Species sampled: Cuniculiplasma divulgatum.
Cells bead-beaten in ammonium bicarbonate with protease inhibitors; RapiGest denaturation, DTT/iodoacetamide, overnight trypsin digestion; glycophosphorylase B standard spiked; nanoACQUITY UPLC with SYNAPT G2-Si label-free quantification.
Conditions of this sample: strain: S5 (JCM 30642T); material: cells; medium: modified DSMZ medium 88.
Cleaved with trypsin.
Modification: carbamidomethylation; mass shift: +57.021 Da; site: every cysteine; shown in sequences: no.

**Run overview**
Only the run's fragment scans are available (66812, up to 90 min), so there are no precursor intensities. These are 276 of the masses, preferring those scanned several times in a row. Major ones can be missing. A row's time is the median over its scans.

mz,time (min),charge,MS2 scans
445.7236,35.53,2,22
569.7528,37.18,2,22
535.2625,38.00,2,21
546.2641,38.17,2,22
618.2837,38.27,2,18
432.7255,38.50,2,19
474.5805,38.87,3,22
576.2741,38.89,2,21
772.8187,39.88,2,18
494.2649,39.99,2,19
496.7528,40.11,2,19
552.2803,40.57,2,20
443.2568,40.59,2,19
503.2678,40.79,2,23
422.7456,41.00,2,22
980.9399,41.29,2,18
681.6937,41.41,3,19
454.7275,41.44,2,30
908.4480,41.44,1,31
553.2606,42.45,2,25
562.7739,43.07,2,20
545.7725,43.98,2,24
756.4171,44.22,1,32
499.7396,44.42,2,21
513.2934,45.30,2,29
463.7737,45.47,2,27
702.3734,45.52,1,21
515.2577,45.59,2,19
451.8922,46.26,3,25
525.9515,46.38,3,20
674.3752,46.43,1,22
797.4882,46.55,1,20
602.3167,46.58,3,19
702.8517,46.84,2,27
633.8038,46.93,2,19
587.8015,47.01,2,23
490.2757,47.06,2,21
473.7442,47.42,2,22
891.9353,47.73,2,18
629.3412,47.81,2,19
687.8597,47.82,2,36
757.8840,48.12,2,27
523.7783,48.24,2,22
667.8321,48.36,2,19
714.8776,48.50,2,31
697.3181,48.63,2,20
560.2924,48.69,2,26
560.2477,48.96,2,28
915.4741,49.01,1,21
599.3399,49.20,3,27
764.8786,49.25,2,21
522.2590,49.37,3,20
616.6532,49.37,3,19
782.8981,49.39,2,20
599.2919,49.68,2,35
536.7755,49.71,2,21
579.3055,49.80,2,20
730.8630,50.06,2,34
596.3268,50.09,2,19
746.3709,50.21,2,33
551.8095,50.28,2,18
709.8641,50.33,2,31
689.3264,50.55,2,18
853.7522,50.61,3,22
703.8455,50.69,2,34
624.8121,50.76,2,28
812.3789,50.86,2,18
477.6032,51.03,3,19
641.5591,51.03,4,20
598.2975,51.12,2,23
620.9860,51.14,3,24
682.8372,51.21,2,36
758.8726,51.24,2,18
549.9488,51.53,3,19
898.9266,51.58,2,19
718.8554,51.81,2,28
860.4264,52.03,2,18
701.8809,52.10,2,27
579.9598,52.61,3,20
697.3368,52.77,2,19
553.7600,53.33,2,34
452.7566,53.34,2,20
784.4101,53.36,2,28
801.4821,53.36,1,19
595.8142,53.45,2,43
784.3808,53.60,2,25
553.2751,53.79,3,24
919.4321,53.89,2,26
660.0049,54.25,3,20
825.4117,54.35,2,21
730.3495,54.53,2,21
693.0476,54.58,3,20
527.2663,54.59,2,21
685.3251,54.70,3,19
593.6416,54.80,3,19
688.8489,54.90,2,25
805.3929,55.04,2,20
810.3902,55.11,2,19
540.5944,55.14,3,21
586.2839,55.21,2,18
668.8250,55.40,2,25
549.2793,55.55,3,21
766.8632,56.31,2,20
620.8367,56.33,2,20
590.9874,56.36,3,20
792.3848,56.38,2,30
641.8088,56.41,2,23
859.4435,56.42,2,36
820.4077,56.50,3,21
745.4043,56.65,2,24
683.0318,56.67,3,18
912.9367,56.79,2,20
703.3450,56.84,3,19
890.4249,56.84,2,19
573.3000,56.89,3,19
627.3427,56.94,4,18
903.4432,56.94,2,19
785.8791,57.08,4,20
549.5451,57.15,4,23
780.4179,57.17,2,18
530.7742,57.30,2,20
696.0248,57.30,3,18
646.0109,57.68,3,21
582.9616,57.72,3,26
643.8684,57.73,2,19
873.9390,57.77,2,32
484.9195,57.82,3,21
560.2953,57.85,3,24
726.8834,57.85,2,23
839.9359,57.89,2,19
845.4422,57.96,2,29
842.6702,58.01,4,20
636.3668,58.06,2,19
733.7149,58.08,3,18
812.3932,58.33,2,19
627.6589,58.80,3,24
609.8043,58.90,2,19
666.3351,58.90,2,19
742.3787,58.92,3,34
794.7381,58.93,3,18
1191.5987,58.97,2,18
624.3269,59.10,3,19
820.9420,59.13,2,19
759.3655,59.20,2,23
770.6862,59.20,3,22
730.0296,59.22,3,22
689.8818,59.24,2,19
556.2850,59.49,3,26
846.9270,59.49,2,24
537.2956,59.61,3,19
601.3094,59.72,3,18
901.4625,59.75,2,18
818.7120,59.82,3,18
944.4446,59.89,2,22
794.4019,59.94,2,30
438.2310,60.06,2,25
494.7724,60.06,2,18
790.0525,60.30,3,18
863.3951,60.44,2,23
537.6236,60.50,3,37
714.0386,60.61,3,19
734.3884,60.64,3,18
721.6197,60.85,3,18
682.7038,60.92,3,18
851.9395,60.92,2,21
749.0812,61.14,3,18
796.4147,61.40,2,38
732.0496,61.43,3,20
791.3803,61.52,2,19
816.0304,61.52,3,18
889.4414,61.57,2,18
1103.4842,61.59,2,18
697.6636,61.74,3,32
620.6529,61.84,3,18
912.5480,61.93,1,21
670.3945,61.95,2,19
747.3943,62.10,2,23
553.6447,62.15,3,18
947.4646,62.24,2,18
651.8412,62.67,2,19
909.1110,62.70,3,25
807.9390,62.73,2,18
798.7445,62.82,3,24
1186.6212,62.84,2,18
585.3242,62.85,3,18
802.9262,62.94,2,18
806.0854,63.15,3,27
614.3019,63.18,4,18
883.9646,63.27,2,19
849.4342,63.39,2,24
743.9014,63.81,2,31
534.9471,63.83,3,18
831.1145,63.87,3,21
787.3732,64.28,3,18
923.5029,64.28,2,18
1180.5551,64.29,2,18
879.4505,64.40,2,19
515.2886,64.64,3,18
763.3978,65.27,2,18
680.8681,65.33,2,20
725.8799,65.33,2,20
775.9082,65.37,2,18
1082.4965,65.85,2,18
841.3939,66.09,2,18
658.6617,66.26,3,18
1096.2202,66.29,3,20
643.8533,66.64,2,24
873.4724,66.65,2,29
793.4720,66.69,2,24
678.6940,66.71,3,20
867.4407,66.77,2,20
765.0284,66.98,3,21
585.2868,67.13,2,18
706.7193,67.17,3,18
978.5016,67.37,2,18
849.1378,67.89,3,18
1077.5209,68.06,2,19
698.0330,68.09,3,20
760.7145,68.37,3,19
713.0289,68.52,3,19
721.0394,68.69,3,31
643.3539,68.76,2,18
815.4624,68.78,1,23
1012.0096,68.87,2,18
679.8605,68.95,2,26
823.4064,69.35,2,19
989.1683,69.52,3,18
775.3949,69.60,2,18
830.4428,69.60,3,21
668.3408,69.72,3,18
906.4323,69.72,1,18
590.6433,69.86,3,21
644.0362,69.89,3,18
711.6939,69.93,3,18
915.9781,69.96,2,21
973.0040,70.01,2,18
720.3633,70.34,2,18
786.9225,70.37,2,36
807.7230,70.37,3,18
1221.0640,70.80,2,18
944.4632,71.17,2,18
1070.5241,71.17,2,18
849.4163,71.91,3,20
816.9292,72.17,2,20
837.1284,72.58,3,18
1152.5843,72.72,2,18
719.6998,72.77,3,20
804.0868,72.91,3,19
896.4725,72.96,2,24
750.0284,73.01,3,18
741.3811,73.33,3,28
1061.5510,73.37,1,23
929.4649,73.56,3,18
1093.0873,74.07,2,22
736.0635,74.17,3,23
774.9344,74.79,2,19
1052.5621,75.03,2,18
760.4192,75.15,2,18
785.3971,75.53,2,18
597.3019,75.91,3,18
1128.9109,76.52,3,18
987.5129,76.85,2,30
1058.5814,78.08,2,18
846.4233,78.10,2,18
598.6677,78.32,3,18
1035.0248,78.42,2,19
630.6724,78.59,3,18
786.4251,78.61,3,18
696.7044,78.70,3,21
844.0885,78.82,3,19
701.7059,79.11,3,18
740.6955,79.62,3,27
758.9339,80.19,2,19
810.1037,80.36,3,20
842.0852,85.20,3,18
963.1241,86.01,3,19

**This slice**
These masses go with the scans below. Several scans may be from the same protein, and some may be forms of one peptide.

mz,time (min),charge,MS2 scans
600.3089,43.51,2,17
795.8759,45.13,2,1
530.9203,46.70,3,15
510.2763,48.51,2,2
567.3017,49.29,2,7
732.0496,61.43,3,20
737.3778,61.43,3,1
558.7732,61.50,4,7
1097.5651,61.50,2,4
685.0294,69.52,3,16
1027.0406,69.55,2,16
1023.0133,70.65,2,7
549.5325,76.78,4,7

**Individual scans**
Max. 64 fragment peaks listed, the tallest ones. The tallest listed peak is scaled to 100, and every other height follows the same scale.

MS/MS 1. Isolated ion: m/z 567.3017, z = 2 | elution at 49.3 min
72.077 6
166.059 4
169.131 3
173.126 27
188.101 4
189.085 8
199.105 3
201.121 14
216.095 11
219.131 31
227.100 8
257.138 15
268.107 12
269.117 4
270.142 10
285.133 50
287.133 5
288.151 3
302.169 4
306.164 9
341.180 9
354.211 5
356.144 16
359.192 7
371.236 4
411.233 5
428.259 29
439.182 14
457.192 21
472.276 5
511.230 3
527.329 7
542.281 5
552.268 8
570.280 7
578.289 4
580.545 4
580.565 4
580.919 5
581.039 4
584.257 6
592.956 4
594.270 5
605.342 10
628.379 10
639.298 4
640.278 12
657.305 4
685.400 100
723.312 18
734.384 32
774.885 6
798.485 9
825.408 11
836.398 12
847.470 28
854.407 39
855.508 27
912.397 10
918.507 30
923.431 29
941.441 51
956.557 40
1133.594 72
Candidates, best first:
#1 NTAIESFPVR (prob. 55%)
#2 anything else (prob. 45%)
From: 2-oxoglutarate ferredoxin oxidoreductase subunit beta (CSP5_1378, A0A1N5VI16), if the peptide is right
Explained peaks:
72.077 6 unassigned
166.059 4 unassigned
169.131 3 unassigned
173.126 27 unassigned
188.101 4 a2
189.085 8 unassigned
199.105 3 unassigned
201.121 14 unassigned
216.095 11 b2
219.131 31 unassigned
227.100 8 unassigned
257.138 15 unassigned
268.107 12 unassigned
269.117 4 unassigned
270.142 10 unassigned
285.133 50 unassigned
287.133 5 b3
288.151 3 unassigned
302.169 4 unassigned
306.164 9 unassigned
341.180 9 unassigned
354.211 5 y3-NH3
356.144 16 unassigned
359.192 7 unassigned
371.236 4 y3
411.233 5 unassigned
428.259 29 unassigned
439.182 14 unassigned
457.192 21 unassigned
472.276 5 unassigned
511.230 3 unassigned
527.329 7 unassigned
542.281 5 unassigned
552.268 8 unassigned
570.280 7 unassigned
578.289 4 unassigned
580.545 4 unassigned
580.565 4 unassigned
580.919 5 unassigned
581.039 4 unassigned
584.257 6 unassigned
592.956 4 unassigned
594.270 5 unassigned
605.342 10 y5
628.379 10 unassigned
639.298 4 unassigned
640.278 12 unassigned
657.305 4 unassigned
685.400 100 unassigned
723.312 18 unassigned
734.384 32 y6
774.885 6 unassigned
798.485 9 unassigned
825.408 11 unassigned
836.398 12 unassigned
847.470 28 y7
854.407 39 unassigned
855.508 27 unassigned
912.397 10 unassigned
918.507 30 y8
923.431 29 unassigned
941.441 51 unassigned
956.557 40 unassigned
1133.594 72 precursor

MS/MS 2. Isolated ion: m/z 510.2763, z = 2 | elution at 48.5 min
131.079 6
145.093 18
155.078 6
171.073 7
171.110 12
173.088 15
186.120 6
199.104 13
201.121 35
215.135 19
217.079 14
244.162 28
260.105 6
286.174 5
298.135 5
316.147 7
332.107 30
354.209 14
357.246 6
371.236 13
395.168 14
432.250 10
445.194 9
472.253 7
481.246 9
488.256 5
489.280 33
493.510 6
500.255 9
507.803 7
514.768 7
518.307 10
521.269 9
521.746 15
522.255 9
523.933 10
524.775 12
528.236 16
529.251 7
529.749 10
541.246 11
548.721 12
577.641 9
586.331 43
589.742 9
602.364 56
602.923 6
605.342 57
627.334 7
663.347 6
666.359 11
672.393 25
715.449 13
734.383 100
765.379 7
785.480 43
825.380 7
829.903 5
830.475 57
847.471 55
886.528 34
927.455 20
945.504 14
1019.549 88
Candidates, best first:
#1 TAIESFPVR (prob. 99%)
From: 2-oxoglutarate ferredoxin oxidoreductase subunit beta (CSP5_1378, A0A1N5VI16)
Explained peaks:
131.079 6 unassigned
145.093 18 unassigned
155.078 6 unassigned
171.073 7 unassigned
171.110 12 unassigned
173.088 15 unassigned
186.120 6 unassigned
199.104 13 unassigned
201.121 35 unassigned
215.135 19 unassigned
217.079 14 unassigned
244.162 28 unassigned
260.105 6 unassigned
286.174 5 b3
298.135 5 unassigned
316.147 7 unassigned
332.107 30 unassigned
354.209 14 y3-NH3
357.246 6 unassigned
371.236 13 y3
395.168 14 unassigned
432.250 10 unassigned
445.194 9 unassigned
472.253 7 unassigned
481.246 9 unassigned
488.256 5 unassigned
489.280 33 unassigned
493.510 6 unassigned
500.255 9 unassigned
507.803 7 unassigned
514.768 7 unassigned
518.307 10 y4
521.269 9 unassigned
521.746 15 unassigned
522.255 9 unassigned
523.933 10 unassigned
524.775 12 unassigned
528.236 16 unassigned
529.251 7 unassigned
529.749 10 unassigned
541.246 11 unassigned
548.721 12 unassigned
577.641 9 unassigned
586.331 43 unassigned
589.742 9 unassigned
602.364 56 unassigned
602.923 6 unassigned
605.342 57 y5
627.334 7 unassigned
663.347 6 unassigned
666.359 11 unassigned
672.393 25 unassigned
715.449 13 unassigned
734.383 100 y6
765.379 7 unassigned
785.480 43 unassigned
825.380 7 unassigned
829.903 5 unassigned
830.475 57 unassigned
847.471 55 y7
886.528 34 unassigned
927.455 20 unassigned
945.504 14 unassigned
1019.549 88 precursor

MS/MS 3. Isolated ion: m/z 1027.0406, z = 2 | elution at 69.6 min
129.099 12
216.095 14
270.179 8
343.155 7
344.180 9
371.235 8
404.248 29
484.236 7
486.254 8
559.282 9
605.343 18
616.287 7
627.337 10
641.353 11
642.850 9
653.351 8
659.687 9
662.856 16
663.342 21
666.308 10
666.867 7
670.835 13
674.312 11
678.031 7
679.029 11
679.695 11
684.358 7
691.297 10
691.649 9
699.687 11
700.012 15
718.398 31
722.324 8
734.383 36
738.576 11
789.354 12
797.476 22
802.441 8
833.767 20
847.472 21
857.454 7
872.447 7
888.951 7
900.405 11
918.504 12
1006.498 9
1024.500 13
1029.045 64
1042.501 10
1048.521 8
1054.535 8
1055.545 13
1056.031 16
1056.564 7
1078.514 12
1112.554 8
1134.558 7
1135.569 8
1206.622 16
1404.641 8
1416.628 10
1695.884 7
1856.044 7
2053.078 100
Relative to scan 2, this peptide measures about 1033.53 Da heavier. Recurring here: scan 2's y3, y5, y6 and y7.
Candidates, best first:
#1 IPTGIFYQNTAIESFPVR (prob. 90%)
From: 2-oxoglutarate ferredoxin oxidoreductase subunit beta (CSP5_1378, A0A1N5VI16)
Explained peaks:
129.099 12 unassigned
216.095 14 unassigned
270.179 8 unassigned
343.155 7 unassigned
344.180 9 unassigned
371.235 8 y3
404.248 29 unassigned
484.236 7 unassigned
486.254 8 unassigned
559.282 9 unassigned
605.343 18 y5
616.287 7 unassigned
627.337 10 unassigned
641.353 11 unassigned
642.850 9 unassigned
653.351 8 unassigned
659.687 9 unassigned
662.856 16 unassigned
663.342 21 unassigned
666.308 10 unassigned
666.867 7 unassigned
670.835 13 unassigned
674.312 11 unassigned
678.031 7 unassigned
679.029 11 unassigned
679.695 11 unassigned
684.358 7 unassigned
691.297 10 unassigned
691.649 9 unassigned
699.687 11 unassigned
700.012 15 unassigned
718.398 31 unassigned
722.324 8 unassigned
734.383 36 y6
738.576 11 unassigned
789.354 12 unassigned
797.476 22 unassigned
802.441 8 unassigned
833.767 20 unassigned
847.472 21 y7
857.454 7 unassigned
872.447 7 unassigned
888.951 7 unassigned
900.405 11 unassigned
918.504 12 y8
1006.498 9 unassigned
1024.500 13 unassigned
1029.045 64 unassigned
1042.501 10 unassigned
1048.521 8 unassigned
1054.535 8 unassigned
1055.545 13 unassigned
1056.031 16 unassigned
1056.564 7 unassigned
1078.514 12 unassigned
1112.554 8 unassigned
1134.558 7 unassigned
1135.569 8 b10
1206.622 16 b11
1404.641 8 unassigned
1416.628 10 unassigned
1695.884 7 unassigned
1856.044 7 unassigned
2053.078 100 precursor

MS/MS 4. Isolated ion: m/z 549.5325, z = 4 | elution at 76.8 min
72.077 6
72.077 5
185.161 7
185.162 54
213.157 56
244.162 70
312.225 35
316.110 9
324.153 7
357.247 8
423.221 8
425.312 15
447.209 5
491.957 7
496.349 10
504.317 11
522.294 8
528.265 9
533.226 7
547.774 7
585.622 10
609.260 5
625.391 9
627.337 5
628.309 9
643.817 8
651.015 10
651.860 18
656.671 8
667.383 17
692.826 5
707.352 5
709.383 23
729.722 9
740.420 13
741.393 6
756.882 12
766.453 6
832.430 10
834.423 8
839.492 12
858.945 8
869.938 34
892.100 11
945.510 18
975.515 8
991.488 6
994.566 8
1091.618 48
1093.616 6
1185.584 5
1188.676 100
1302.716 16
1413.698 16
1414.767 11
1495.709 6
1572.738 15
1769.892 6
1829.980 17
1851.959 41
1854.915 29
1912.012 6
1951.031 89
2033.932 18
Candidates, best first: not identified

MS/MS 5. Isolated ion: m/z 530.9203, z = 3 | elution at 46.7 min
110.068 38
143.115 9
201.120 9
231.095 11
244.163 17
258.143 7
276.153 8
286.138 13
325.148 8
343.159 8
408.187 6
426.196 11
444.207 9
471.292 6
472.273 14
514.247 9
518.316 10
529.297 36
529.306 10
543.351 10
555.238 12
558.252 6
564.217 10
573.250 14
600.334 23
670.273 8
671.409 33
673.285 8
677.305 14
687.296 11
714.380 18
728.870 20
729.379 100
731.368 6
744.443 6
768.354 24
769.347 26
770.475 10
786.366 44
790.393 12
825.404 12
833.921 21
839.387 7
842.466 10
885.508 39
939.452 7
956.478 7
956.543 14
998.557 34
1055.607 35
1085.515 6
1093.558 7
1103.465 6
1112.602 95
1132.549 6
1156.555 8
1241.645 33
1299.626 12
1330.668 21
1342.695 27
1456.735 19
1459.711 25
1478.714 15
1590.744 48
Candidates, best first:
#1 MEDEKDWNPVVTK (prob. 90%)
From: 2-oxoglutarate ferredoxin oxidoreductase subunit beta (CSP5_1378, A0A1N5VI16)
Explained peaks:
110.068 38 unassigned
143.115 9 unassigned
201.120 9 unassigned
231.095 11 unassigned
244.163 17 unassigned
258.143 7 unassigned
276.153 8 unassigned
286.138 13 unassigned
325.148 8 unassigned
343.159 8 unassigned
408.187 6 unassigned
426.196 11 unassigned
444.207 9 unassigned
471.292 6 unassigned
472.273 14 unassigned
514.247 9 unassigned
518.316 10 unassigned
529.297 36 unassigned
529.306 10 unassigned
543.351 10 y5
555.238 12 unassigned
558.252 6 unassigned
564.217 10 b9-H2O++
573.250 14 unassigned
600.334 23 unassigned
670.273 8 unassigned
671.409 33 unassigned
673.285 8 unassigned
677.305 14 unassigned
687.296 11 unassigned
714.380 18 unassigned
728.870 20 unassigned
729.379 100 unassigned
731.368 6 unassigned
744.443 6 unassigned
768.354 24 unassigned
769.347 26 unassigned
770.475 10 unassigned
786.366 44 unassigned
790.393 12 unassigned
825.404 12 unassigned
833.921 21 unassigned
839.387 7 unassigned
842.466 10 unassigned
885.508 39 unassigned
939.452 7 unassigned
956.478 7 unassigned
956.543 14 unassigned
998.557 34 unassigned
1055.607 35 unassigned
1085.515 6 unassigned
1093.558 7 unassigned
1103.465 6 unassigned
1112.602 95 unassigned
1132.549 6 unassigned
1156.555 8 unassigned
1241.645 33 unassigned
1299.626 12 unassigned
1330.668 21 y11
1342.695 27 unassigned
1456.735 19 unassigned
1459.711 25 y12
1478.714 15 unassigned
1590.744 48 precursor

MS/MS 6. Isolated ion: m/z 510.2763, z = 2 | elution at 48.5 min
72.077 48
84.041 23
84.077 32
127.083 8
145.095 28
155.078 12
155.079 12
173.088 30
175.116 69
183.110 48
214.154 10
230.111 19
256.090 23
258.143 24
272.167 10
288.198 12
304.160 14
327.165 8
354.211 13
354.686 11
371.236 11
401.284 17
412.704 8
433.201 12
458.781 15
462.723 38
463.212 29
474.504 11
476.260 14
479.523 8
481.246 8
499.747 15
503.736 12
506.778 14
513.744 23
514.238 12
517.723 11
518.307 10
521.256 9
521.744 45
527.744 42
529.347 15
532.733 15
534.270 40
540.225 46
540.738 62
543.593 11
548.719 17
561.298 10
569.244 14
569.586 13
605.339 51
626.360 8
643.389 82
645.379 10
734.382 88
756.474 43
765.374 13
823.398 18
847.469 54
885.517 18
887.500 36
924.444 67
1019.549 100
The same precursor as scan 2 and at about the same time. Recurring here: that scan's y3, y4, y5, y6 and y7.
Candidates, best first:
#1 TAIESFPVR (prob. 99%)
From: 2-oxoglutarate ferredoxin oxidoreductase subunit beta (CSP5_1378, A0A1N5VI16)
Explained peaks:
72.077 48 unassigned
84.041 23 unassigned
84.077 32 unassigned
127.083 8 unassigned
145.095 28 a2
155.078 12 unassigned
155.079 12 b2-H2O
173.088 30 unassigned
175.116 69 y1
183.110 48 unassigned
214.154 10 unassigned
230.111 19 unassigned
256.090 23 unassigned
258.143 24 unassigned
272.167 10 unassigned
288.198 12 unassigned
304.160 14 unassigned
327.165 8 unassigned
354.211 13 y3-NH3
354.686 11 unassigned
371.236 11 y3
401.284 17 unassigned
412.704 8 unassigned
433.201 12 unassigned
458.781 15 unassigned
462.723 38 unassigned
463.212 29 unassigned
474.504 11 unassigned
476.260 14 unassigned
479.523 8 unassigned
481.246 8 unassigned
499.747 15 unassigned
503.736 12 unassigned
506.778 14 unassigned
513.744 23 unassigned
514.238 12 unassigned
517.723 11 unassigned
518.307 10 y4
521.256 9 unassigned
521.744 45 unassigned
527.744 42 unassigned
529.347 15 unassigned
532.733 15 unassigned
534.270 40 unassigned
540.225 46 unassigned
540.738 62 unassigned
543.593 11 unassigned
548.719 17 unassigned
561.298 10 unassigned
569.244 14 unassigned
569.586 13 unassigned
605.339 51 y5
626.360 8 unassigned
643.389 82 unassigned
645.379 10 unassigned
734.382 88 y6
756.474 43 unassigned
765.374 13 unassigned
823.398 18 unassigned
847.469 54 y7
885.517 18 unassigned
887.500 36 unassigned
924.444 67 unassigned
1019.549 100 precursor

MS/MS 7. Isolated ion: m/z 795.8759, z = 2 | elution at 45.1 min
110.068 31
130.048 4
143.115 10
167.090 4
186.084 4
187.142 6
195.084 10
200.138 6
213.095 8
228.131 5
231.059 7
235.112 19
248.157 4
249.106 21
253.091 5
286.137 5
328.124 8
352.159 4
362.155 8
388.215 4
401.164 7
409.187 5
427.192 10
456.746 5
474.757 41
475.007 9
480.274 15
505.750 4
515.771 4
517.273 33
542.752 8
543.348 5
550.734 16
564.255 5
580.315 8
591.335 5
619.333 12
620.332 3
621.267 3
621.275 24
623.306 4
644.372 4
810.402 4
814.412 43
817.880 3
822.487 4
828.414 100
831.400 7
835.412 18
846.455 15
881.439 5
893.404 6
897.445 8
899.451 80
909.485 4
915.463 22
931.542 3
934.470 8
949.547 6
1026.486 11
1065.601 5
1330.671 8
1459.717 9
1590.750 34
Same neutral mass as scan 5, at another charge, but 2 min earlier. The peaks in common include scan 5's y5, y11 and y12.
Candidates, best first:
#1 MEDEKDWNPVVTK (prob. 90%)
From: 2-oxoglutarate ferredoxin oxidoreductase subunit beta (CSP5_1378, A0A1N5VI16)
Explained peaks:
110.068 31 unassigned
130.048 4 unassigned
143.115 10 unassigned
167.090 4 unassigned
186.084 4 unassigned
187.142 6 unassigned
195.084 10 unassigned
200.138 6 unassigned
213.095 8 unassigned
228.131 5 unassigned
231.059 7 unassigned
235.112 19 unassigned
248.157 4 y2
249.106 21 unassigned
253.091 5 unassigned
286.137 5 unassigned
328.124 8 unassigned
352.159 4 unassigned
362.155 8 unassigned
388.215 4 unassigned
401.164 7 unassigned
409.187 5 unassigned
427.192 10 unassigned
456.746 5 unassigned
474.757 41 unassigned
475.007 9 unassigned
480.274 15 unassigned
505.750 4 unassigned
515.771 4 unassigned
517.273 33 unassigned
542.752 8 unassigned
543.348 5 y5
550.734 16 unassigned
564.255 5 unassigned
580.315 8 unassigned
591.335 5 unassigned
619.333 12 unassigned
620.332 3 unassigned
621.267 3 unassigned
621.275 24 unassigned
623.306 4 unassigned
644.372 4 unassigned
810.402 4 unassigned
814.412 43 unassigned
817.880 3 unassigned
822.487 4 unassigned
828.414 100 unassigned
831.400 7 unassigned
835.412 18 unassigned
846.455 15 unassigned
881.439 5 unassigned
893.404 6 unassigned
897.445 8 unassigned
899.451 80 unassigned
909.485 4 unassigned
915.463 22 unassigned
931.542 3 unassigned
934.470 8 unassigned
949.547 6 unassigned
1026.486 11 unassigned
1065.601 5 unassigned
1330.671 8 y11
1459.717 9 y12
1590.750 34 precursor

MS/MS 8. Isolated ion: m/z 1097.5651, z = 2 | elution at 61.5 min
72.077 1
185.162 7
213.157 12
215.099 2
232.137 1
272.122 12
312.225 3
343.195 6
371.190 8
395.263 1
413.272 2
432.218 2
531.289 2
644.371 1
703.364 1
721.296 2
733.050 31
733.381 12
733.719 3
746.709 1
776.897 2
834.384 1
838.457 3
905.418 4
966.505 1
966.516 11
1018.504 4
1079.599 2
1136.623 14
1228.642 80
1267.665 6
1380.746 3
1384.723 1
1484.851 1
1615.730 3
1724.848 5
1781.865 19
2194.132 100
Candidates, best first:
#1 VLVTGGDGDLMGIGAGHLVAEGR (prob. 99%)
From: 2-oxoglutarate ferredoxin oxidoreductase subunit beta (CSP5_1378, A0A1N5VI16)
Explained peaks:
72.077 1 unassigned
185.162 7 a2
213.157 12 b2
215.099 2 unassigned
232.137 1 y2
272.122 12 unassigned
312.225 3 b3
343.195 6 unassigned
371.190 8 unassigned
395.263 1 b4-H2O
413.272 2 b4
432.218 2 y4
531.289 2 y5
644.371 1 y6
703.364 1 unassigned
721.296 2 unassigned
733.050 31 unassigned
733.381 12 unassigned
733.719 3 unassigned
746.709 1 unassigned
776.897 2 y16++
834.384 1 unassigned
838.457 3 y8
905.418 4 unassigned
966.505 1 unassigned
966.516 11 y10
1018.504 4 unassigned
1079.599 2 y11
1136.623 14 y12
1228.642 80 b13
1267.665 6 y13
1380.746 3 y14
1384.723 1 unassigned
1484.851 1 unassigned
1615.730 3 unassigned
1724.848 5 y18
1781.865 19 y19
2194.132 100 precursor

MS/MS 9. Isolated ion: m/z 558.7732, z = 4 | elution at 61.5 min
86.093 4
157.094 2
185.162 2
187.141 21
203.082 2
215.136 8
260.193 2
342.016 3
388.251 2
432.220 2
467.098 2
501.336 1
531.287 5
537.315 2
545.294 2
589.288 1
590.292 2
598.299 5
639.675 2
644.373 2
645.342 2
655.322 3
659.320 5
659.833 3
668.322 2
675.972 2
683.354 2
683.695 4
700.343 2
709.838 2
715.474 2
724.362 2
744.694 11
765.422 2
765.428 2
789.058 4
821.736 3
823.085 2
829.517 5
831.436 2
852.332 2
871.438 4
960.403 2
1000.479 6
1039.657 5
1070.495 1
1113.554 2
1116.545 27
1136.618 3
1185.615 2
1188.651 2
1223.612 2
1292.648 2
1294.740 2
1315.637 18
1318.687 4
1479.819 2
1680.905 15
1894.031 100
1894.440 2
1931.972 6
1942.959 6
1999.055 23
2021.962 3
Candidates, best first:
#1 VLVTGGDGDLMGIGAGHLVAEGR and a calcium ion in place of two protons (+37.947 Da), position not fixed by the fragments (prob. 40%)
#2 anything else (prob. 60%)
From: 2-oxoglutarate ferredoxin oxidoreductase subunit beta (CSP5_1378, A0A1N5VI16), if the peptide is right
Explained peaks:
86.093 4 unassigned
157.094 2 unassigned
185.162 2 a2
187.141 21 unassigned
203.082 2 unassigned
215.136 8 unassigned
260.193 2 unassigned
342.016 3 unassigned
388.251 2 unassigned
432.220 2 y4
467.098 2 unassigned
501.336 1 unassigned
531.287 5 y5
537.315 2 unassigned
545.294 2 unassigned
589.288 1 unassigned
590.292 2 unassigned
598.299 5 unassigned
639.675 2 unassigned
644.373 2 y6
645.342 2 unassigned
655.322 3 unassigned
659.320 5 unassigned
659.833 3 unassigned
668.322 2 unassigned
675.972 2 unassigned
683.354 2 unassigned
683.695 4 unassigned
700.343 2 unassigned
709.838 2 unassigned
715.474 2 unassigned
724.362 2 unassigned
744.694 11 precursor+++
765.422 2 unassigned
765.428 2 unassigned
789.058 4 unassigned
821.736 3 unassigned
823.085 2 unassigned
829.517 5 unassigned
831.436 2 unassigned
852.332 2 unassigned
871.438 4 unassigned
960.403 2 unassigned
1000.479 6 unassigned
1039.657 5 unassigned
1070.495 1 unassigned
1113.554 2 unassigned
1116.545 27 precursor++
1136.618 3 y12
1185.615 2 unassigned
1188.651 2 unassigned
1223.612 2 unassigned
1292.648 2 unassigned
1294.740 2 unassigned
1315.637 18 unassigned
1318.687 4 unassigned
1479.819 2 unassigned
1680.905 15 unassigned
1894.031 100 unassigned
1894.440 2 unassigned
1931.972 6 unassigned
1942.959 6 unassigned
1999.055 23 unassigned
2021.962 3 unassigned

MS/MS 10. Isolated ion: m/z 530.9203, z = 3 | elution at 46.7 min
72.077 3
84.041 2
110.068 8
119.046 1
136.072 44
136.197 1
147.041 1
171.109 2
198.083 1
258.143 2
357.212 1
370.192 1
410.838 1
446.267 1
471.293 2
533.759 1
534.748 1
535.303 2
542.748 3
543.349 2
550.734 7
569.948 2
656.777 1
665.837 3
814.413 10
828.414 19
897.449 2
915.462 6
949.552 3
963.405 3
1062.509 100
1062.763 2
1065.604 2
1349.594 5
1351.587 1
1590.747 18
Candidates, best first:
#1 MEDEKDWNPVVTK (prob. 60%)
#2 anything else (prob. 40%)
From: 2-oxoglutarate ferredoxin oxidoreductase subunit beta (CSP5_1378, A0A1N5VI16), if the peptide is right
Explained peaks:
72.077 3 unassigned
84.041 2 unassigned
110.068 8 unassigned
119.046 1 unassigned
136.072 44 unassigned
136.197 1 unassigned
147.041 1 unassigned
171.109 2 unassigned
198.083 1 unassigned
258.143 2 unassigned
357.212 1 unassigned
370.192 1 unassigned
410.838 1 unassigned
446.267 1 unassigned
471.293 2 unassigned
533.759 1 unassigned
534.748 1 unassigned
535.303 2 unassigned
542.748 3 unassigned
543.349 2 y5
550.734 7 unassigned
569.948 2 unassigned
656.777 1 unassigned
665.837 3 y11++
814.413 10 unassigned
828.414 19 unassigned
897.449 2 unassigned
915.462 6 unassigned
949.552 3 unassigned
963.405 3 unassigned
1062.509 100 unassigned
1062.763 2 unassigned
1065.604 2 unassigned
1349.594 5 unassigned
1351.587 1 unassigned
1590.747 18 precursor

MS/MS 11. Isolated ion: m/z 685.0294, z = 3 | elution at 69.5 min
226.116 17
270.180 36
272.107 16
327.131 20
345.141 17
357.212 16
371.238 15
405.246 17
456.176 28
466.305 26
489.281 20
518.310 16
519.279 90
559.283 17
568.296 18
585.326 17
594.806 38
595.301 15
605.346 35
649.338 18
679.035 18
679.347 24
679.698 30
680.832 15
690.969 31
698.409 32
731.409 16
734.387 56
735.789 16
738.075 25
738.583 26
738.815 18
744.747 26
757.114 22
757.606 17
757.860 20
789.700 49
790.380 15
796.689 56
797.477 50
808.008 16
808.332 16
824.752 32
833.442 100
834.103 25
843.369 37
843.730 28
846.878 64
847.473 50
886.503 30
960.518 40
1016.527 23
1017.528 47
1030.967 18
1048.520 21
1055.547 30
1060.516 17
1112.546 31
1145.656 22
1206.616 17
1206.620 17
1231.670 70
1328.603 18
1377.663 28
Same neutral mass as scan 3, in a different charge state and at about the same time. Shared peaks include that scan's b11, y3, y5, y6 and y7.
Candidates, best first:
#1 IPTGIFYQNTAIESFPVR (prob. 90%)
From: 2-oxoglutarate ferredoxin oxidoreductase subunit beta (CSP5_1378, A0A1N5VI16)
Explained peaks:
226.116 17 unassigned
270.180 36 unassigned
272.107 16 unassigned
327.131 20 unassigned
345.141 17 unassigned
357.212 16 unassigned
371.238 15 y3
405.246 17 unassigned
456.176 28 unassigned
466.305 26 unassigned
489.281 20 unassigned
518.310 16 y4
519.279 90 unassigned
559.283 17 unassigned
568.296 18 unassigned
585.326 17 unassigned
594.806 38 unassigned
595.301 15 unassigned
605.346 35 y5
649.338 18 unassigned
679.035 18 precursor-H2O+++
679.347 24 precursor-NH3+++
679.698 30 unassigned
680.832 15 unassigned
690.969 31 unassigned
698.409 32 unassigned
731.409 16 unassigned
734.387 56 y6
735.789 16 unassigned
738.075 25 unassigned
738.583 26 unassigned
738.815 18 unassigned
744.747 26 unassigned
757.114 22 unassigned
757.606 17 unassigned
757.860 20 unassigned
789.700 49 unassigned
790.380 15 unassigned
796.689 56 unassigned
797.477 50 unassigned
808.008 16 unassigned
808.332 16 unassigned
824.752 32 unassigned
833.442 100 unassigned
834.103 25 unassigned
843.369 37 unassigned
843.730 28 unassigned
846.878 64 unassigned
847.473 50 y7
886.503 30 unassigned
960.518 40 unassigned
1016.527 23 b9-H2O
1017.528 47 unassigned
1030.967 18 unassigned
1048.520 21 unassigned
1055.547 30 unassigned
1060.516 17 unassigned
1112.546 31 unassigned
1145.656 22 unassigned
1206.616 17 b11
1206.620 17 unassigned
1231.670 70 unassigned
1328.603 18 unassigned
1377.663 28 unassigned

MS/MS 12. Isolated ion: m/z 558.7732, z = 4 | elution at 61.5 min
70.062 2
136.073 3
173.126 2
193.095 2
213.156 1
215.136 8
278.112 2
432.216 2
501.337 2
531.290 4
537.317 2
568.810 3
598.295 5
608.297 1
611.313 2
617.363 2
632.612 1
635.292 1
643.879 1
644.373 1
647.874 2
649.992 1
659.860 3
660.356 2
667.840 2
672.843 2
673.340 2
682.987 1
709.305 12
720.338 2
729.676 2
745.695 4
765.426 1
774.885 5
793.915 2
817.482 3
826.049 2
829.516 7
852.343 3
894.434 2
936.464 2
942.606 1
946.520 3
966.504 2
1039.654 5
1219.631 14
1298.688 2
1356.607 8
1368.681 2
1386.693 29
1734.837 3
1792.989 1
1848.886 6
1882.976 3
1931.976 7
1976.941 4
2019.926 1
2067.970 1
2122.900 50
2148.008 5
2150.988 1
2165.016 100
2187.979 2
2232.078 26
Candidates, best first:
#1 VLVTGGDGDLMGIGAGHLVAEGR, carrying a calcium ion in place of two protons (+37.947 Da) at an undetermined site (prob. 40%)
#2 anything else (prob. 60%)
From: 2-oxoglutarate ferredoxin oxidoreductase subunit beta (CSP5_1378, A0A1N5VI16), if the peptide is right
Explained peaks:
70.062 2 unassigned
136.073 3 unassigned
173.126 2 unassigned
193.095 2 unassigned
213.156 1 b2
215.136 8 unassigned
278.112 2 unassigned
432.216 2 y4
501.337 2 unassigned
531.290 4 y5
537.317 2 unassigned
568.810 3 y12++
598.295 5 unassigned
608.297 1 unassigned
611.313 2 unassigned
617.363 2 unassigned
632.612 1 unassigned
635.292 1 unassigned
643.879 1 unassigned
644.373 1 y6
647.874 2 unassigned
649.992 1 unassigned
659.860 3 unassigned
660.356 2 unassigned
667.840 2 unassigned
672.843 2 unassigned
673.340 2 unassigned
682.987 1 unassigned
709.305 12 unassigned
720.338 2 unassigned
729.676 2 unassigned
745.695 4 unassigned
765.426 1 unassigned
774.885 5 unassigned
793.915 2 unassigned
817.482 3 unassigned
826.049 2 unassigned
829.516 7 unassigned
852.343 3 b9
894.434 2 unassigned
936.464 2 b20++
942.606 1 unassigned
946.520 3 unassigned
966.504 2 y10
1039.654 5 unassigned
1219.631 14 unassigned
1298.688 2 unassigned
1356.607 8 unassigned
1368.681 2 unassigned
1386.693 29 unassigned
1734.837 3 unassigned
1792.989 1 unassigned
1848.886 6 unassigned
1882.976 3 unassigned
1931.976 7 unassigned
1976.941 4 unassigned
2019.926 1 y21
2067.970 1 unassigned
2122.900 50 unassigned
2148.008 5 unassigned
2150.988 1 unassigned
2165.016 100 unassigned
2187.979 2 unassigned
2232.078 26 precursor

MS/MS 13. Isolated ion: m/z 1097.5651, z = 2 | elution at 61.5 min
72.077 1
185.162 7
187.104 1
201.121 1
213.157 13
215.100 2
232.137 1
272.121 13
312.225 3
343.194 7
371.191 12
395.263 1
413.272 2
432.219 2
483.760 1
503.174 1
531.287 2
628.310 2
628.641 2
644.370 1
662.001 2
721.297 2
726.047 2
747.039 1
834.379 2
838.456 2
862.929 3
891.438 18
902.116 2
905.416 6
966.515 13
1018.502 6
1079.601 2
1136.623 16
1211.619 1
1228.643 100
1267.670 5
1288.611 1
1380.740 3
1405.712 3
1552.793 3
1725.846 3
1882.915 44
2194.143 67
The same precursor as scan 8 and at about the same time. The peaks in common include scan 8's y5, y6, y8, y10, y11, y12, y13 and y14.
Candidates, best first:
#1 VLVTGGDGDLMGIGAGHLVAEGR (prob. 99%)
From: 2-oxoglutarate ferredoxin oxidoreductase subunit beta (CSP5_1378, A0A1N5VI16)
Explained peaks:
72.077 1 unassigned
185.162 7 a2
187.104 1 unassigned
201.121 1 unassigned
213.157 13 b2
215.100 2 unassigned
232.137 1 y2
272.121 13 unassigned
312.225 3 b3
343.194 7 unassigned
371.191 12 unassigned
395.263 1 b4-H2O
413.272 2 b4
432.219 2 y4
483.760 1 unassigned
503.174 1 unassigned
531.287 2 y5
628.310 2 unassigned
628.641 2 unassigned
644.370 1 y6
662.001 2 unassigned
721.297 2 unassigned
726.047 2 unassigned
747.039 1 unassigned
834.379 2 unassigned
838.456 2 y8
862.929 3 y18++
891.438 18 y19++
902.116 2 unassigned
905.416 6 unassigned
966.515 13 y10
1018.502 6 unassigned
1079.601 2 y11
1136.623 16 y12
1211.619 1 unassigned
1228.643 100 b13
1267.670 5 y13
1288.611 1 unassigned
1380.740 3 y14
1405.712 3 unassigned
1552.793 3 y16
1725.846 3 unassigned
1882.915 44 y20
2194.143 67 precursor

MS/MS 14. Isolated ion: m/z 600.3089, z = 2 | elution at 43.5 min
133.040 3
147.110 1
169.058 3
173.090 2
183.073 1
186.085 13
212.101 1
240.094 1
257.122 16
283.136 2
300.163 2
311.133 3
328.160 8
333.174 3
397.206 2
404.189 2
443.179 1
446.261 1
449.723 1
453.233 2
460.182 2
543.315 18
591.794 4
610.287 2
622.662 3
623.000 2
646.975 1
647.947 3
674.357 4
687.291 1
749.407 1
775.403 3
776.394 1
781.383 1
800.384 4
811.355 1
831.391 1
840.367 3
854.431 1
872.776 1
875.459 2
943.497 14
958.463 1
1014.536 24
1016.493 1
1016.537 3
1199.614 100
Candidates, best first:
#1 GQAAPTMPLGEK (prob. 99%)
From: 2-oxoglutarate ferredoxin oxidoreductase subunit beta (CSP5_1378, A0A1N5VI16)
Explained peaks:
133.040 3 unassigned
147.110 1 y1
169.058 3 b2-NH3
173.090 2 unassigned
183.073 1 unassigned
186.085 13 b2
212.101 1 unassigned
240.094 1 b3-NH3
257.122 16 b3
283.136 2 unassigned
300.163 2 unassigned
311.133 3 b4-NH3
328.160 8 b4
333.174 3 y3
397.206 2 internal PLGE
404.189 2 unassigned
443.179 1 unassigned
446.261 1 y4
449.723 1 unassigned
453.233 2 unassigned
460.182 2 unassigned
543.315 18 y5
591.794 4 precursor-NH3++
610.287 2 unassigned
622.662 3 unassigned
623.000 2 unassigned
646.975 1 unassigned
647.947 3 unassigned
674.357 4 y6
687.291 1 unassigned
749.407 1 unassigned
775.403 3 y7
776.394 1 unassigned
781.383 1 unassigned
800.384 4 unassigned
811.355 1 unassigned
831.391 1 unassigned
840.367 3 unassigned
854.431 1 y8-H2O
872.776 1 unassigned
875.459 2 unassigned
943.497 14 y9
958.463 1 unassigned
1014.536 24 y10
1016.493 1 unassigned
1016.537 3 unassigned
1199.614 100 precursor

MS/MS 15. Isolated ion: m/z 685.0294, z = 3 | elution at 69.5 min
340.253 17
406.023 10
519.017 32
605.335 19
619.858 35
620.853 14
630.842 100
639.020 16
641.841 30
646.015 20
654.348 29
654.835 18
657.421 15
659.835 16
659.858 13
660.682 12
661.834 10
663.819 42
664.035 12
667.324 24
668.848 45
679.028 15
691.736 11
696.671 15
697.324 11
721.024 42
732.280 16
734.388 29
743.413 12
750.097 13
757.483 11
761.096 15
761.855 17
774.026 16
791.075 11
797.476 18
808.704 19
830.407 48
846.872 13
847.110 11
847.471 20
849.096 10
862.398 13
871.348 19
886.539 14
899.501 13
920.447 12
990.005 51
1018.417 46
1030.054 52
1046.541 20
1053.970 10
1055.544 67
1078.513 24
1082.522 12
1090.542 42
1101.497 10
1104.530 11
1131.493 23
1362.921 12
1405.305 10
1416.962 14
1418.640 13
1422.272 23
The same precursor as scan 11 and at about the same time. Shared peaks include that scan's y5, y6 and y7.
Candidates, best first:
#1 IPTGIFYQNTAIESFPVR (prob. 60%)
#2 anything else (prob. 40%)
From: 2-oxoglutarate ferredoxin oxidoreductase subunit beta (CSP5_1378, A0A1N5VI16), if the peptide is right
Explained peaks:
340.253 17 unassigned
406.023 10 unassigned
519.017 32 unassigned
605.335 19 y5
619.858 35 unassigned
620.853 14 unassigned
630.842 100 unassigned
639.020 16 unassigned
641.841 30 unassigned
646.015 20 unassigned
654.348 29 unassigned
654.835 18 unassigned
657.421 15 unassigned
659.835 16 unassigned
659.858 13 unassigned
660.682 12 unassigned
661.834 10 unassigned
663.819 42 unassigned
664.035 12 unassigned
667.324 24 unassigned
668.848 45 unassigned
679.028 15 precursor-H2O+++
691.736 11 unassigned
696.671 15 unassigned
697.324 11 unassigned
721.024 42 unassigned
732.280 16 unassigned
734.388 29 y6
743.413 12 unassigned
750.097 13 unassigned
757.483 11 unassigned
761.096 15 unassigned
761.855 17 unassigned
774.026 16 unassigned
791.075 11 unassigned
797.476 18 unassigned
808.704 19 unassigned
830.407 48 unassigned
846.872 13 unassigned
847.110 11 unassigned
847.471 20 y7
849.096 10 unassigned
862.398 13 unassigned
871.348 19 unassigned
886.539 14 unassigned
899.501 13 unassigned
920.447 12 unassigned
990.005 51 unassigned
1018.417 46 unassigned
1030.054 52 unassigned
1046.541 20 unassigned
1053.970 10 unassigned
1055.544 67 unassigned
1078.513 24 unassigned
1082.522 12 unassigned
1090.542 42 unassigned
1101.497 10 unassigned
1104.530 11 unassigned
1131.493 23 unassigned
1362.921 12 unassigned
1405.305 10 unassigned
1416.962 14 unassigned
1418.640 13 unassigned
1422.272 23 unassigned

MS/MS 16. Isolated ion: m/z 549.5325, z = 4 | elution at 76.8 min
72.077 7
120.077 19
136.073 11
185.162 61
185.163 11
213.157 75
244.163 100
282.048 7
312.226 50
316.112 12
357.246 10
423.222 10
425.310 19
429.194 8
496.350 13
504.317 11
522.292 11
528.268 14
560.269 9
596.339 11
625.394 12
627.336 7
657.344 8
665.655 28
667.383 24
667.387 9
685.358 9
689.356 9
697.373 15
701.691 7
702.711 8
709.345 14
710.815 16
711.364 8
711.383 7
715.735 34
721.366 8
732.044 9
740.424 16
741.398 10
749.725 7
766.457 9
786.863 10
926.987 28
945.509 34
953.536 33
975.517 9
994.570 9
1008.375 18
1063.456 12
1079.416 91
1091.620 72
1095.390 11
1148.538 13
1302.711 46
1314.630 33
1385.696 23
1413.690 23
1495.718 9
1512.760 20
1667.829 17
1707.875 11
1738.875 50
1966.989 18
Candidates, best first: none found

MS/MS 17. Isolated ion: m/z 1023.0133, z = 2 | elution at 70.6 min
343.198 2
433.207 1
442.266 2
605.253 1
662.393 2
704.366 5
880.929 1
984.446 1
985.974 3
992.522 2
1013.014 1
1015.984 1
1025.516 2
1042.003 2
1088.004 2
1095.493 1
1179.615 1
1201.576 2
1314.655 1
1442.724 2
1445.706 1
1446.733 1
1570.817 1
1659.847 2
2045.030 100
Candidates, best first:
#1 NTGLTIMIYDNEVYGLTK (prob. 60%)
#2 anything else (prob. 40%)
From: 2-oxoglutarate ferredoxin oxidoreductase subunit beta (CSP5_1378, A0A1N5VI16), if the peptide is right
Explained peaks:
343.198 2 unassigned
433.207 1 unassigned
442.266 2 unassigned
605.253 1 unassigned
662.393 2 y6-H2O
704.366 5 unassigned
880.929 1 unassigned
984.446 1 unassigned
985.974 3 unassigned
992.522 2 unassigned
1013.014 1 unassigned
1015.984 1 unassigned
1025.516 2 unassigned
1042.003 2 unassigned
1088.004 2 unassigned
1095.493 1 unassigned
1179.615 1 unassigned
1201.576 2 y10
1314.655 1 y11
1442.724 2 unassigned
1445.706 1 y12
1446.733 1 unassigned
1570.817 1 unassigned
1659.847 2 y14
2045.030 100 precursor

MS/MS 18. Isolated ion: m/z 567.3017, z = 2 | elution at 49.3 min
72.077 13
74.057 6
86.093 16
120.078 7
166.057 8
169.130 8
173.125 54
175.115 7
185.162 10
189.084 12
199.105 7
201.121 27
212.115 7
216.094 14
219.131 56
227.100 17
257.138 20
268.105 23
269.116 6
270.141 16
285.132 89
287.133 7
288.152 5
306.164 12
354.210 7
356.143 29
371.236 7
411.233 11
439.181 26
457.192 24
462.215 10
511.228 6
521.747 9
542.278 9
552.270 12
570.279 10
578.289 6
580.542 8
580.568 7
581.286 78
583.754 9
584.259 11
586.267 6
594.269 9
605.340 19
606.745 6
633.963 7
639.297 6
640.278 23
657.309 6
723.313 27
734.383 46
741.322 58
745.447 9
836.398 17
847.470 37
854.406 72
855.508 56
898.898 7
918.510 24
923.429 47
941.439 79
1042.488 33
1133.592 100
Against scan 2, this peptide measures about 114.05 Da heavier. The peaks in common include scan 2's y3, y5, y6 and y7.
Candidates, best first:
#1 NTAIESFPVR (prob. 80%)
#2 anything else (prob. 20%)
From: 2-oxoglutarate ferredoxin oxidoreductase subunit beta (CSP5_1378, A0A1N5VI16), if the peptide is right
Explained peaks:
72.077 13 unassigned
74.057 6 unassigned
86.093 16 unassigned
120.078 7 unassigned
166.057 8 unassigned
169.130 8 unassigned
173.125 54 unassigned
175.115 7 unassigned
185.162 10 unassigned
189.084 12 unassigned
199.105 7 unassigned
201.121 27 unassigned
212.115 7 unassigned
216.094 14 b2
219.131 56 unassigned
227.100 17 unassigned
257.138 20 unassigned
268.105 23 unassigned
269.116 6 unassigned
270.141 16 unassigned
285.132 89 unassigned
287.133 7 b3
288.152 5 unassigned
306.164 12 unassigned
354.210 7 y3-NH3
356.143 29 unassigned
371.236 7 y3
411.233 11 unassigned
439.181 26 unassigned
457.192 24 unassigned
462.215 10 unassigned
511.228 6 unassigned
521.747 9 unassigned
542.278 9 unassigned
552.270 12 unassigned
570.279 10 unassigned
578.289 6 unassigned
580.542 8 unassigned
580.568 7 unassigned
581.286 78 unassigned
583.754 9 unassigned
584.259 11 unassigned
586.267 6 unassigned
594.269 9 unassigned
605.340 19 y5
606.745 6 unassigned
633.963 7 unassigned
639.297 6 unassigned
640.278 23 unassigned
657.309 6 unassigned
723.313 27 unassigned
734.383 46 y6
741.322 58 unassigned
745.447 9 unassigned
836.398 17 unassigned
847.470 37 y7
854.406 72 unassigned
855.508 56 unassigned
898.898 7 unassigned
918.510 24 y8
923.429 47 unassigned
941.439 79 unassigned
1042.488 33 unassigned
1133.592 100 precursor

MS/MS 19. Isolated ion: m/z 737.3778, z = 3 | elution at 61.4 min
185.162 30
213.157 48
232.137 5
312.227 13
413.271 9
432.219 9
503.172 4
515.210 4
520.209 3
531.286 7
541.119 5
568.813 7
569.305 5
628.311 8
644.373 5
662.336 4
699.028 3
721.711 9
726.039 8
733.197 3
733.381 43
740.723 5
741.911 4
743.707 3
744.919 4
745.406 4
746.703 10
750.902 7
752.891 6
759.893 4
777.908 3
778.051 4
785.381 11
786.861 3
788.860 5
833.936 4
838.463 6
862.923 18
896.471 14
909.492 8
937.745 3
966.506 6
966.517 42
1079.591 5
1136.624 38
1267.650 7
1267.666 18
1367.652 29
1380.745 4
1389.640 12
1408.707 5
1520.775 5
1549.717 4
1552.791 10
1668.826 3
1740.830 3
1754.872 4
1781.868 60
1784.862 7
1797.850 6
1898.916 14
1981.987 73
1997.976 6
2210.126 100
Relative to scan 8, this peptide measures about 16.00 Da heavier. The peaks in common include that scan's y2, y4, y5, y6, y8, y10, y11 and y12. Shifted by that mass: scan 8's y18 to 1740.830, y19 to 1797.850.
Candidates, best first:
#1 VLVTGGDGDLM[+15.9949]GIGAGHLVAEGR (prob. 99%)
From: 2-oxoglutarate ferredoxin oxidoreductase subunit beta (CSP5_1378, A0A1N5VI16)
Explained peaks:
185.162 30 a2
213.157 48 b2
232.137 5 y2
312.227 13 b3
413.271 9 b4
432.219 9 y4
503.172 4 unassigned
515.210 4 unassigned
520.209 3 unassigned
531.286 7 y5
541.119 5 unassigned
568.813 7 y12++
569.305 5 unassigned
628.311 8 unassigned
644.373 5 y6
662.336 4 unassigned
699.028 3 unassigned
721.711 9 unassigned
726.039 8 unassigned
733.197 3 unassigned
733.381 43 unassigned
740.723 5 unassigned
741.911 4 unassigned
743.707 3 unassigned
744.919 4 unassigned
745.406 4 unassigned
746.703 10 unassigned
750.902 7 unassigned
752.891 6 unassigned
759.893 4 unassigned
777.908 3 unassigned
778.051 4 unassigned
785.381 11 unassigned
786.861 3 unassigned
788.860 5 unassigned
833.936 4 unassigned
838.463 6 y8
862.923 18 unassigned
896.471 14 unassigned
909.492 8 y9
937.745 3 unassigned
966.506 6 unassigned
966.517 42 y10
1079.591 5 y11
1136.624 38 y12
1267.650 7 unassigned
1267.666 18 unassigned
1367.652 29 unassigned
1380.745 4 unassigned
1389.640 12 unassigned
1408.707 5 unassigned
1520.775 5 unassigned
1549.717 4 unassigned
1552.791 10 unassigned
1668.826 3 unassigned
1740.830 3 y18
1754.872 4 unassigned
1781.868 60 unassigned
1784.862 7 unassigned
1797.850 6 y19
1898.916 14 y20
1981.987 73 unassigned
1997.976 6 y21
2210.126 100 precursor

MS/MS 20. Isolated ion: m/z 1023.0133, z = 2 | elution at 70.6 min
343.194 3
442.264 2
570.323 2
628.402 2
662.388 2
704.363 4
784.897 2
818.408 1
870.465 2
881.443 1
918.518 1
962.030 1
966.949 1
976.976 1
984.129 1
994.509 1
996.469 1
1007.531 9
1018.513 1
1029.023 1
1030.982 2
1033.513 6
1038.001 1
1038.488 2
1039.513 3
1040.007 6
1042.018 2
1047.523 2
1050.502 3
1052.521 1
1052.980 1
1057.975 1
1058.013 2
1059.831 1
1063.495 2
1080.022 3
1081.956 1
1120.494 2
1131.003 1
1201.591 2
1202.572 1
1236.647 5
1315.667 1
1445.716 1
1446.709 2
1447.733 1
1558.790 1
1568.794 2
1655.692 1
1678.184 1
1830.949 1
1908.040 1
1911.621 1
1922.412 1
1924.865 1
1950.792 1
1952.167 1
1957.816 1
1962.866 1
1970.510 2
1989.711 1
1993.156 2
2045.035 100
Candidates, best first:
#1 NTGLTIMIYDNEVYGLTK (prob. 60%)
#2 anything else (prob. 40%)
From: 2-oxoglutarate ferredoxin oxidoreductase subunit beta (CSP5_1378, A0A1N5VI16), if the peptide is right
Explained peaks:
343.194 3 unassigned
442.264 2 unassigned
570.323 2 unassigned
628.402 2 unassigned
662.388 2 y6-H2O
704.363 4 unassigned
784.897 2 unassigned
818.408 1 unassigned
870.465 2 unassigned
881.443 1 unassigned
918.518 1 unassigned
962.030 1 unassigned
966.949 1 unassigned
976.976 1 unassigned
984.129 1 unassigned
994.509 1 unassigned
996.469 1 unassigned
1007.531 9 b9
1018.513 1 unassigned
1029.023 1 unassigned
1030.982 2 unassigned
1033.513 6 unassigned
1038.001 1 unassigned
1038.488 2 unassigned
1039.513 3 unassigned
1040.007 6 unassigned
1042.018 2 unassigned
1047.523 2 unassigned
1050.502 3 unassigned
1052.521 1 unassigned
1052.980 1 unassigned
1057.975 1 unassigned
1058.013 2 unassigned
1059.831 1 unassigned
1063.495 2 unassigned
1080.022 3 unassigned
1081.956 1 unassigned
1120.494 2 unassigned
1131.003 1 unassigned
1201.591 2 y10
1202.572 1 unassigned
1236.647 5 unassigned
1315.667 1 unassigned
1445.716 1 y12
1446.709 2 b13-H2O
1447.733 1 unassigned
1558.790 1 y13
1568.794 2 unassigned
1655.692 1 unassigned
1678.184 1 unassigned
1830.949 1 unassigned
1908.040 1 unassigned
1911.621 1 unassigned
1922.412 1 unassigned
1924.865 1 unassigned
1950.792 1 unassigned
1952.167 1 unassigned
1957.816 1 unassigned
1962.866 1 unassigned
1970.510 2 unassigned
1989.711 1 unassigned
1993.156 2 unassigned
2045.035 100 precursor

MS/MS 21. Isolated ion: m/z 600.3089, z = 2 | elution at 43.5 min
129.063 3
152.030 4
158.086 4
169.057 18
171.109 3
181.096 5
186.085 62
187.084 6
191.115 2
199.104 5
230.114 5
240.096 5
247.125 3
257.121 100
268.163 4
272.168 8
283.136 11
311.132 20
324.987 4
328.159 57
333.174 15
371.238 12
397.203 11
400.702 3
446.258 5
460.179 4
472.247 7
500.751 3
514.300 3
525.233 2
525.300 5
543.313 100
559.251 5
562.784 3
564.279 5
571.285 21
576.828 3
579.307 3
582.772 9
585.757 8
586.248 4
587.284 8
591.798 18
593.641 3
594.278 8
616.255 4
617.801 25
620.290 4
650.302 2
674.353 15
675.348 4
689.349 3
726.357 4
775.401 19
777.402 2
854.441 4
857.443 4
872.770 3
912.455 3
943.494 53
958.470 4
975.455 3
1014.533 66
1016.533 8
Same precursor as scan 14 and at about the same time. The peaks in common include scan 14's b4, y3, y4, y5, y6, y7, y9 and y10.
Candidates, best first:
#1 GQAAPTMPLGEK (prob. 99%)
From: 2-oxoglutarate ferredoxin oxidoreductase subunit beta (CSP5_1378, A0A1N5VI16)
Explained peaks:
129.063 3 unassigned
152.030 4 unassigned
158.086 4 unassigned
169.057 18 unassigned
171.109 3 unassigned
181.096 5 unassigned
186.085 62 b2
187.084 6 unassigned
191.115 2 unassigned
199.104 5 unassigned
230.114 5 unassigned
240.096 5 b3-NH3
247.125 3 unassigned
257.121 100 b3
268.163 4 internal PLG
272.168 8 unassigned
283.136 11 unassigned
311.132 20 b4-NH3
324.987 4 unassigned
328.159 57 b4
333.174 15 y3
371.238 12 unassigned
397.203 11 unassigned
400.702 3 unassigned
446.258 5 y4
460.179 4 unassigned
472.247 7 y9++
500.751 3 unassigned
514.300 3 unassigned
525.233 2 unassigned
525.300 5 y5-H2O
543.313 100 y5
559.251 5 unassigned
562.784 3 y11-H2O++
564.279 5 unassigned
571.285 21 unassigned
576.828 3 unassigned
579.307 3 unassigned
582.772 9 unassigned
585.757 8 unassigned
586.248 4 unassigned
587.284 8 unassigned
591.798 18 precursor-NH3++
593.641 3 unassigned
594.278 8 unassigned
616.255 4 unassigned
617.801 25 unassigned
620.290 4 unassigned
650.302 2 unassigned
674.353 15 y6
675.348 4 unassigned
689.349 3 unassigned
726.357 4 unassigned
775.401 19 y7
777.402 2 unassigned
854.441 4 y8-H2O
857.443 4 unassigned
872.770 3 unassigned
912.455 3 unassigned
943.494 53 y9
958.470 4 unassigned
975.455 3 unassigned
1014.533 66 y10
1016.533 8 unassigned

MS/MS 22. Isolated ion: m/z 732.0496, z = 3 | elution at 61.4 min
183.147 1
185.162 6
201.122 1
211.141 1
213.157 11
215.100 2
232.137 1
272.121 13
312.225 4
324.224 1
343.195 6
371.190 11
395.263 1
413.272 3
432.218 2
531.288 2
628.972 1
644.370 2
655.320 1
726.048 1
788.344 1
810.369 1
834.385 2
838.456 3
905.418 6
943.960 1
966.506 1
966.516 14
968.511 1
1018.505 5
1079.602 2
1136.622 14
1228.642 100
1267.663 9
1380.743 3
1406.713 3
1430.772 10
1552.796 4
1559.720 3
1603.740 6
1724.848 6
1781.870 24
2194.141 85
Same neutral mass as scan 8, at another charge and at about the same time. Recurring here: scan 8's y8, y10, y11, y12, y13, y14, y18 and y19.
Candidates, best first:
#1 VLVTGGDGDLMGIGAGHLVAEGR (prob. 99%)
From: 2-oxoglutarate ferredoxin oxidoreductase subunit beta (CSP5_1378, A0A1N5VI16)
Explained peaks:
183.147 1 unassigned
185.162 6 a2
201.122 1 unassigned
211.141 1 unassigned
213.157 11 b2
215.100 2 unassigned
232.137 1 y2
272.121 13 unassigned
312.225 4 b3
324.224 1 unassigned
343.195 6 unassigned
371.190 11 unassigned
395.263 1 b4-H2O
413.272 3 b4
432.218 2 y4
531.288 2 y5
628.972 1 unassigned
644.370 2 y6
655.320 1 unassigned
726.048 1 precursor-H2O+++
788.344 1 unassigned
810.369 1 unassigned
834.385 2 unassigned
838.456 3 y8
905.418 6 unassigned
943.960 1 unassigned
966.506 1 unassigned
966.516 14 y10
968.511 1 unassigned
1018.505 5 unassigned
1079.602 2 y11
1136.622 14 y12
1228.642 100 b13
1267.663 9 y13
1380.743 3 y14
1406.713 3 unassigned
1430.772 10 unassigned
1552.796 4 y16
1559.720 3 unassigned
1603.740 6 unassigned
1724.848 6 y18
1781.870 24 y19
2194.141 85 precursor

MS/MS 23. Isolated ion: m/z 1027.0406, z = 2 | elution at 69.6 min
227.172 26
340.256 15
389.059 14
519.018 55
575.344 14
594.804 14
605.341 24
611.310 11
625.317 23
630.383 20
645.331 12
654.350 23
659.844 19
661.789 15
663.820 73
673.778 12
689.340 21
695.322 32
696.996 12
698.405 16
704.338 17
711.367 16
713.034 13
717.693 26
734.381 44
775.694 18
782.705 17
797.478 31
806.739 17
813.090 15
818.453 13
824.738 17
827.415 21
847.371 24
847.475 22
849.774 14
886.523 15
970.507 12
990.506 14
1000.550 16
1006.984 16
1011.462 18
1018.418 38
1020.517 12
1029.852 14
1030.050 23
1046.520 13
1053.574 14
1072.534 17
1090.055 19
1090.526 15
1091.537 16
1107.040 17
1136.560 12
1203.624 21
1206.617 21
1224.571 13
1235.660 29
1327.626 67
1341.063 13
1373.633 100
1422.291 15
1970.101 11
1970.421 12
Same precursor as scan 3 and at about the same time. The peaks in common include scan 3's b11, y5, y6 and y7.
Candidates, best first:
#1 IPTGIFYQNTAIESFPVR (prob. 60%)
#2 anything else (prob. 40%)
From: 2-oxoglutarate ferredoxin oxidoreductase subunit beta (CSP5_1378, A0A1N5VI16), if the peptide is right
Explained peaks:
227.172 26 unassigned
340.256 15 unassigned
389.059 14 unassigned
519.018 55 unassigned
575.344 14 unassigned
594.804 14 unassigned
605.341 24 y5
611.310 11 unassigned
625.317 23 unassigned
630.383 20 unassigned
645.331 12 unassigned
654.350 23 unassigned
659.844 19 unassigned
661.789 15 unassigned
663.820 73 unassigned
673.778 12 unassigned
689.340 21 unassigned
695.322 32 unassigned
696.996 12 unassigned
698.405 16 unassigned
704.338 17 y12-NH3++
711.367 16 unassigned
713.034 13 unassigned
717.693 26 unassigned
734.381 44 y6
775.694 18 unassigned
782.705 17 unassigned
797.478 31 unassigned
806.739 17 unassigned
813.090 15 unassigned
818.453 13 unassigned
824.738 17 unassigned
827.415 21 unassigned
847.371 24 unassigned
847.475 22 y7
849.774 14 unassigned
886.523 15 unassigned
970.507 12 y17++
990.506 14 unassigned
1000.550 16 unassigned
1006.984 16 unassigned
1011.462 18 unassigned
1018.418 38 unassigned
1020.517 12 unassigned
1029.852 14 unassigned
1030.050 23 unassigned
1046.520 13 unassigned
1053.574 14 unassigned
1072.534 17 unassigned
1090.055 19 unassigned
1090.526 15 unassigned
1091.537 16 unassigned
1107.040 17 unassigned
1136.560 12 unassigned
1203.624 21 unassigned
1206.617 21 b11
1224.571 13 unassigned
1235.660 29 unassigned
1327.626 67 unassigned
1341.063 13 unassigned
1373.633 100 unassigned
1422.291 15 unassigned
1970.101 11 unassigned
1970.421 12 unassigned

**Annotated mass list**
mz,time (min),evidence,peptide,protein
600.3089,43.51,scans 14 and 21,GQAAPTMPLGEK,2-oxoglutarate ferredoxin oxidoreductase subunit beta (A0A1N5VI16)
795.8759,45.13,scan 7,MEDEKDWNPVVTK,2-oxoglutarate ferredoxin oxidoreductase subunit beta (A0A1N5VI16)
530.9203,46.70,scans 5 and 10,MEDEKDWNPVVTK,2-oxoglutarate ferredoxin oxidoreductase subunit beta (A0A1N5VI16)
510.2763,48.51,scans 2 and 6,TAIESFPVR,2-oxoglutarate ferredoxin oxidoreductase subunit beta (A0A1N5VI16)
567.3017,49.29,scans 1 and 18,NTAIESFPVR (uncertain),"2-oxoglutarate ferredoxin oxidoreductase subunit beta (A0A1N5VI16), if the peptide is right"
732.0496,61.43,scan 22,VLVTGGDGDLMGIGAGHLVAEGR,2-oxoglutarate ferredoxin oxidoreductase subunit beta (A0A1N5VI16)
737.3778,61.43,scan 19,VLVTGGDGDLM[+15.9949]GIGAGHLVAEGR,2-oxoglutarate ferredoxin oxidoreductase subunit beta (A0A1N5VI16)
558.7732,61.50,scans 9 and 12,VLVTGGDGDLMGIGAGHLVAEGR + a calcium ion in place of two protons (+37.947 Da) (site open) (only a guess),"2-oxoglutarate ferredoxin oxidoreductase subunit beta (A0A1N5VI16), if the peptide is right"
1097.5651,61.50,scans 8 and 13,VLVTGGDGDLMGIGAGHLVAEGR,2-oxoglutarate ferredoxin oxidoreductase subunit beta (A0A1N5VI16)
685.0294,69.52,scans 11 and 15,IPTGIFYQNTAIESFPVR,2-oxoglutarate ferredoxin oxidoreductase subunit beta (A0A1N5VI16)
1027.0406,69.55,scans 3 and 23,IPTGIFYQNTAIESFPVR,2-oxoglutarate ferredoxin oxidoreductase subunit beta (A0A1N5VI16)
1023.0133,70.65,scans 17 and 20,NTGLTIMIYDNEVYGLTK (uncertain),"2-oxoglutarate ferredoxin oxidoreductase subunit beta (A0A1N5VI16), if the peptide is right"
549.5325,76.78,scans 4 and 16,unassigned,-

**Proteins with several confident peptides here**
- Scans 2, 3, 5, 6, 7, 8, 11, 13, 14, 19, 21 and 22: 5 peptides of 2-oxoglutarate ferredoxin oxidoreductase subunit beta (CSP5_1378, A0A1N5VI16). These scans cover residues 84-106, 126-137, 216-228 and 252-269 of its 308 residues. Scans 1, 9, 10, 12, 15, 17, 18, 20 and 23 may belong here too.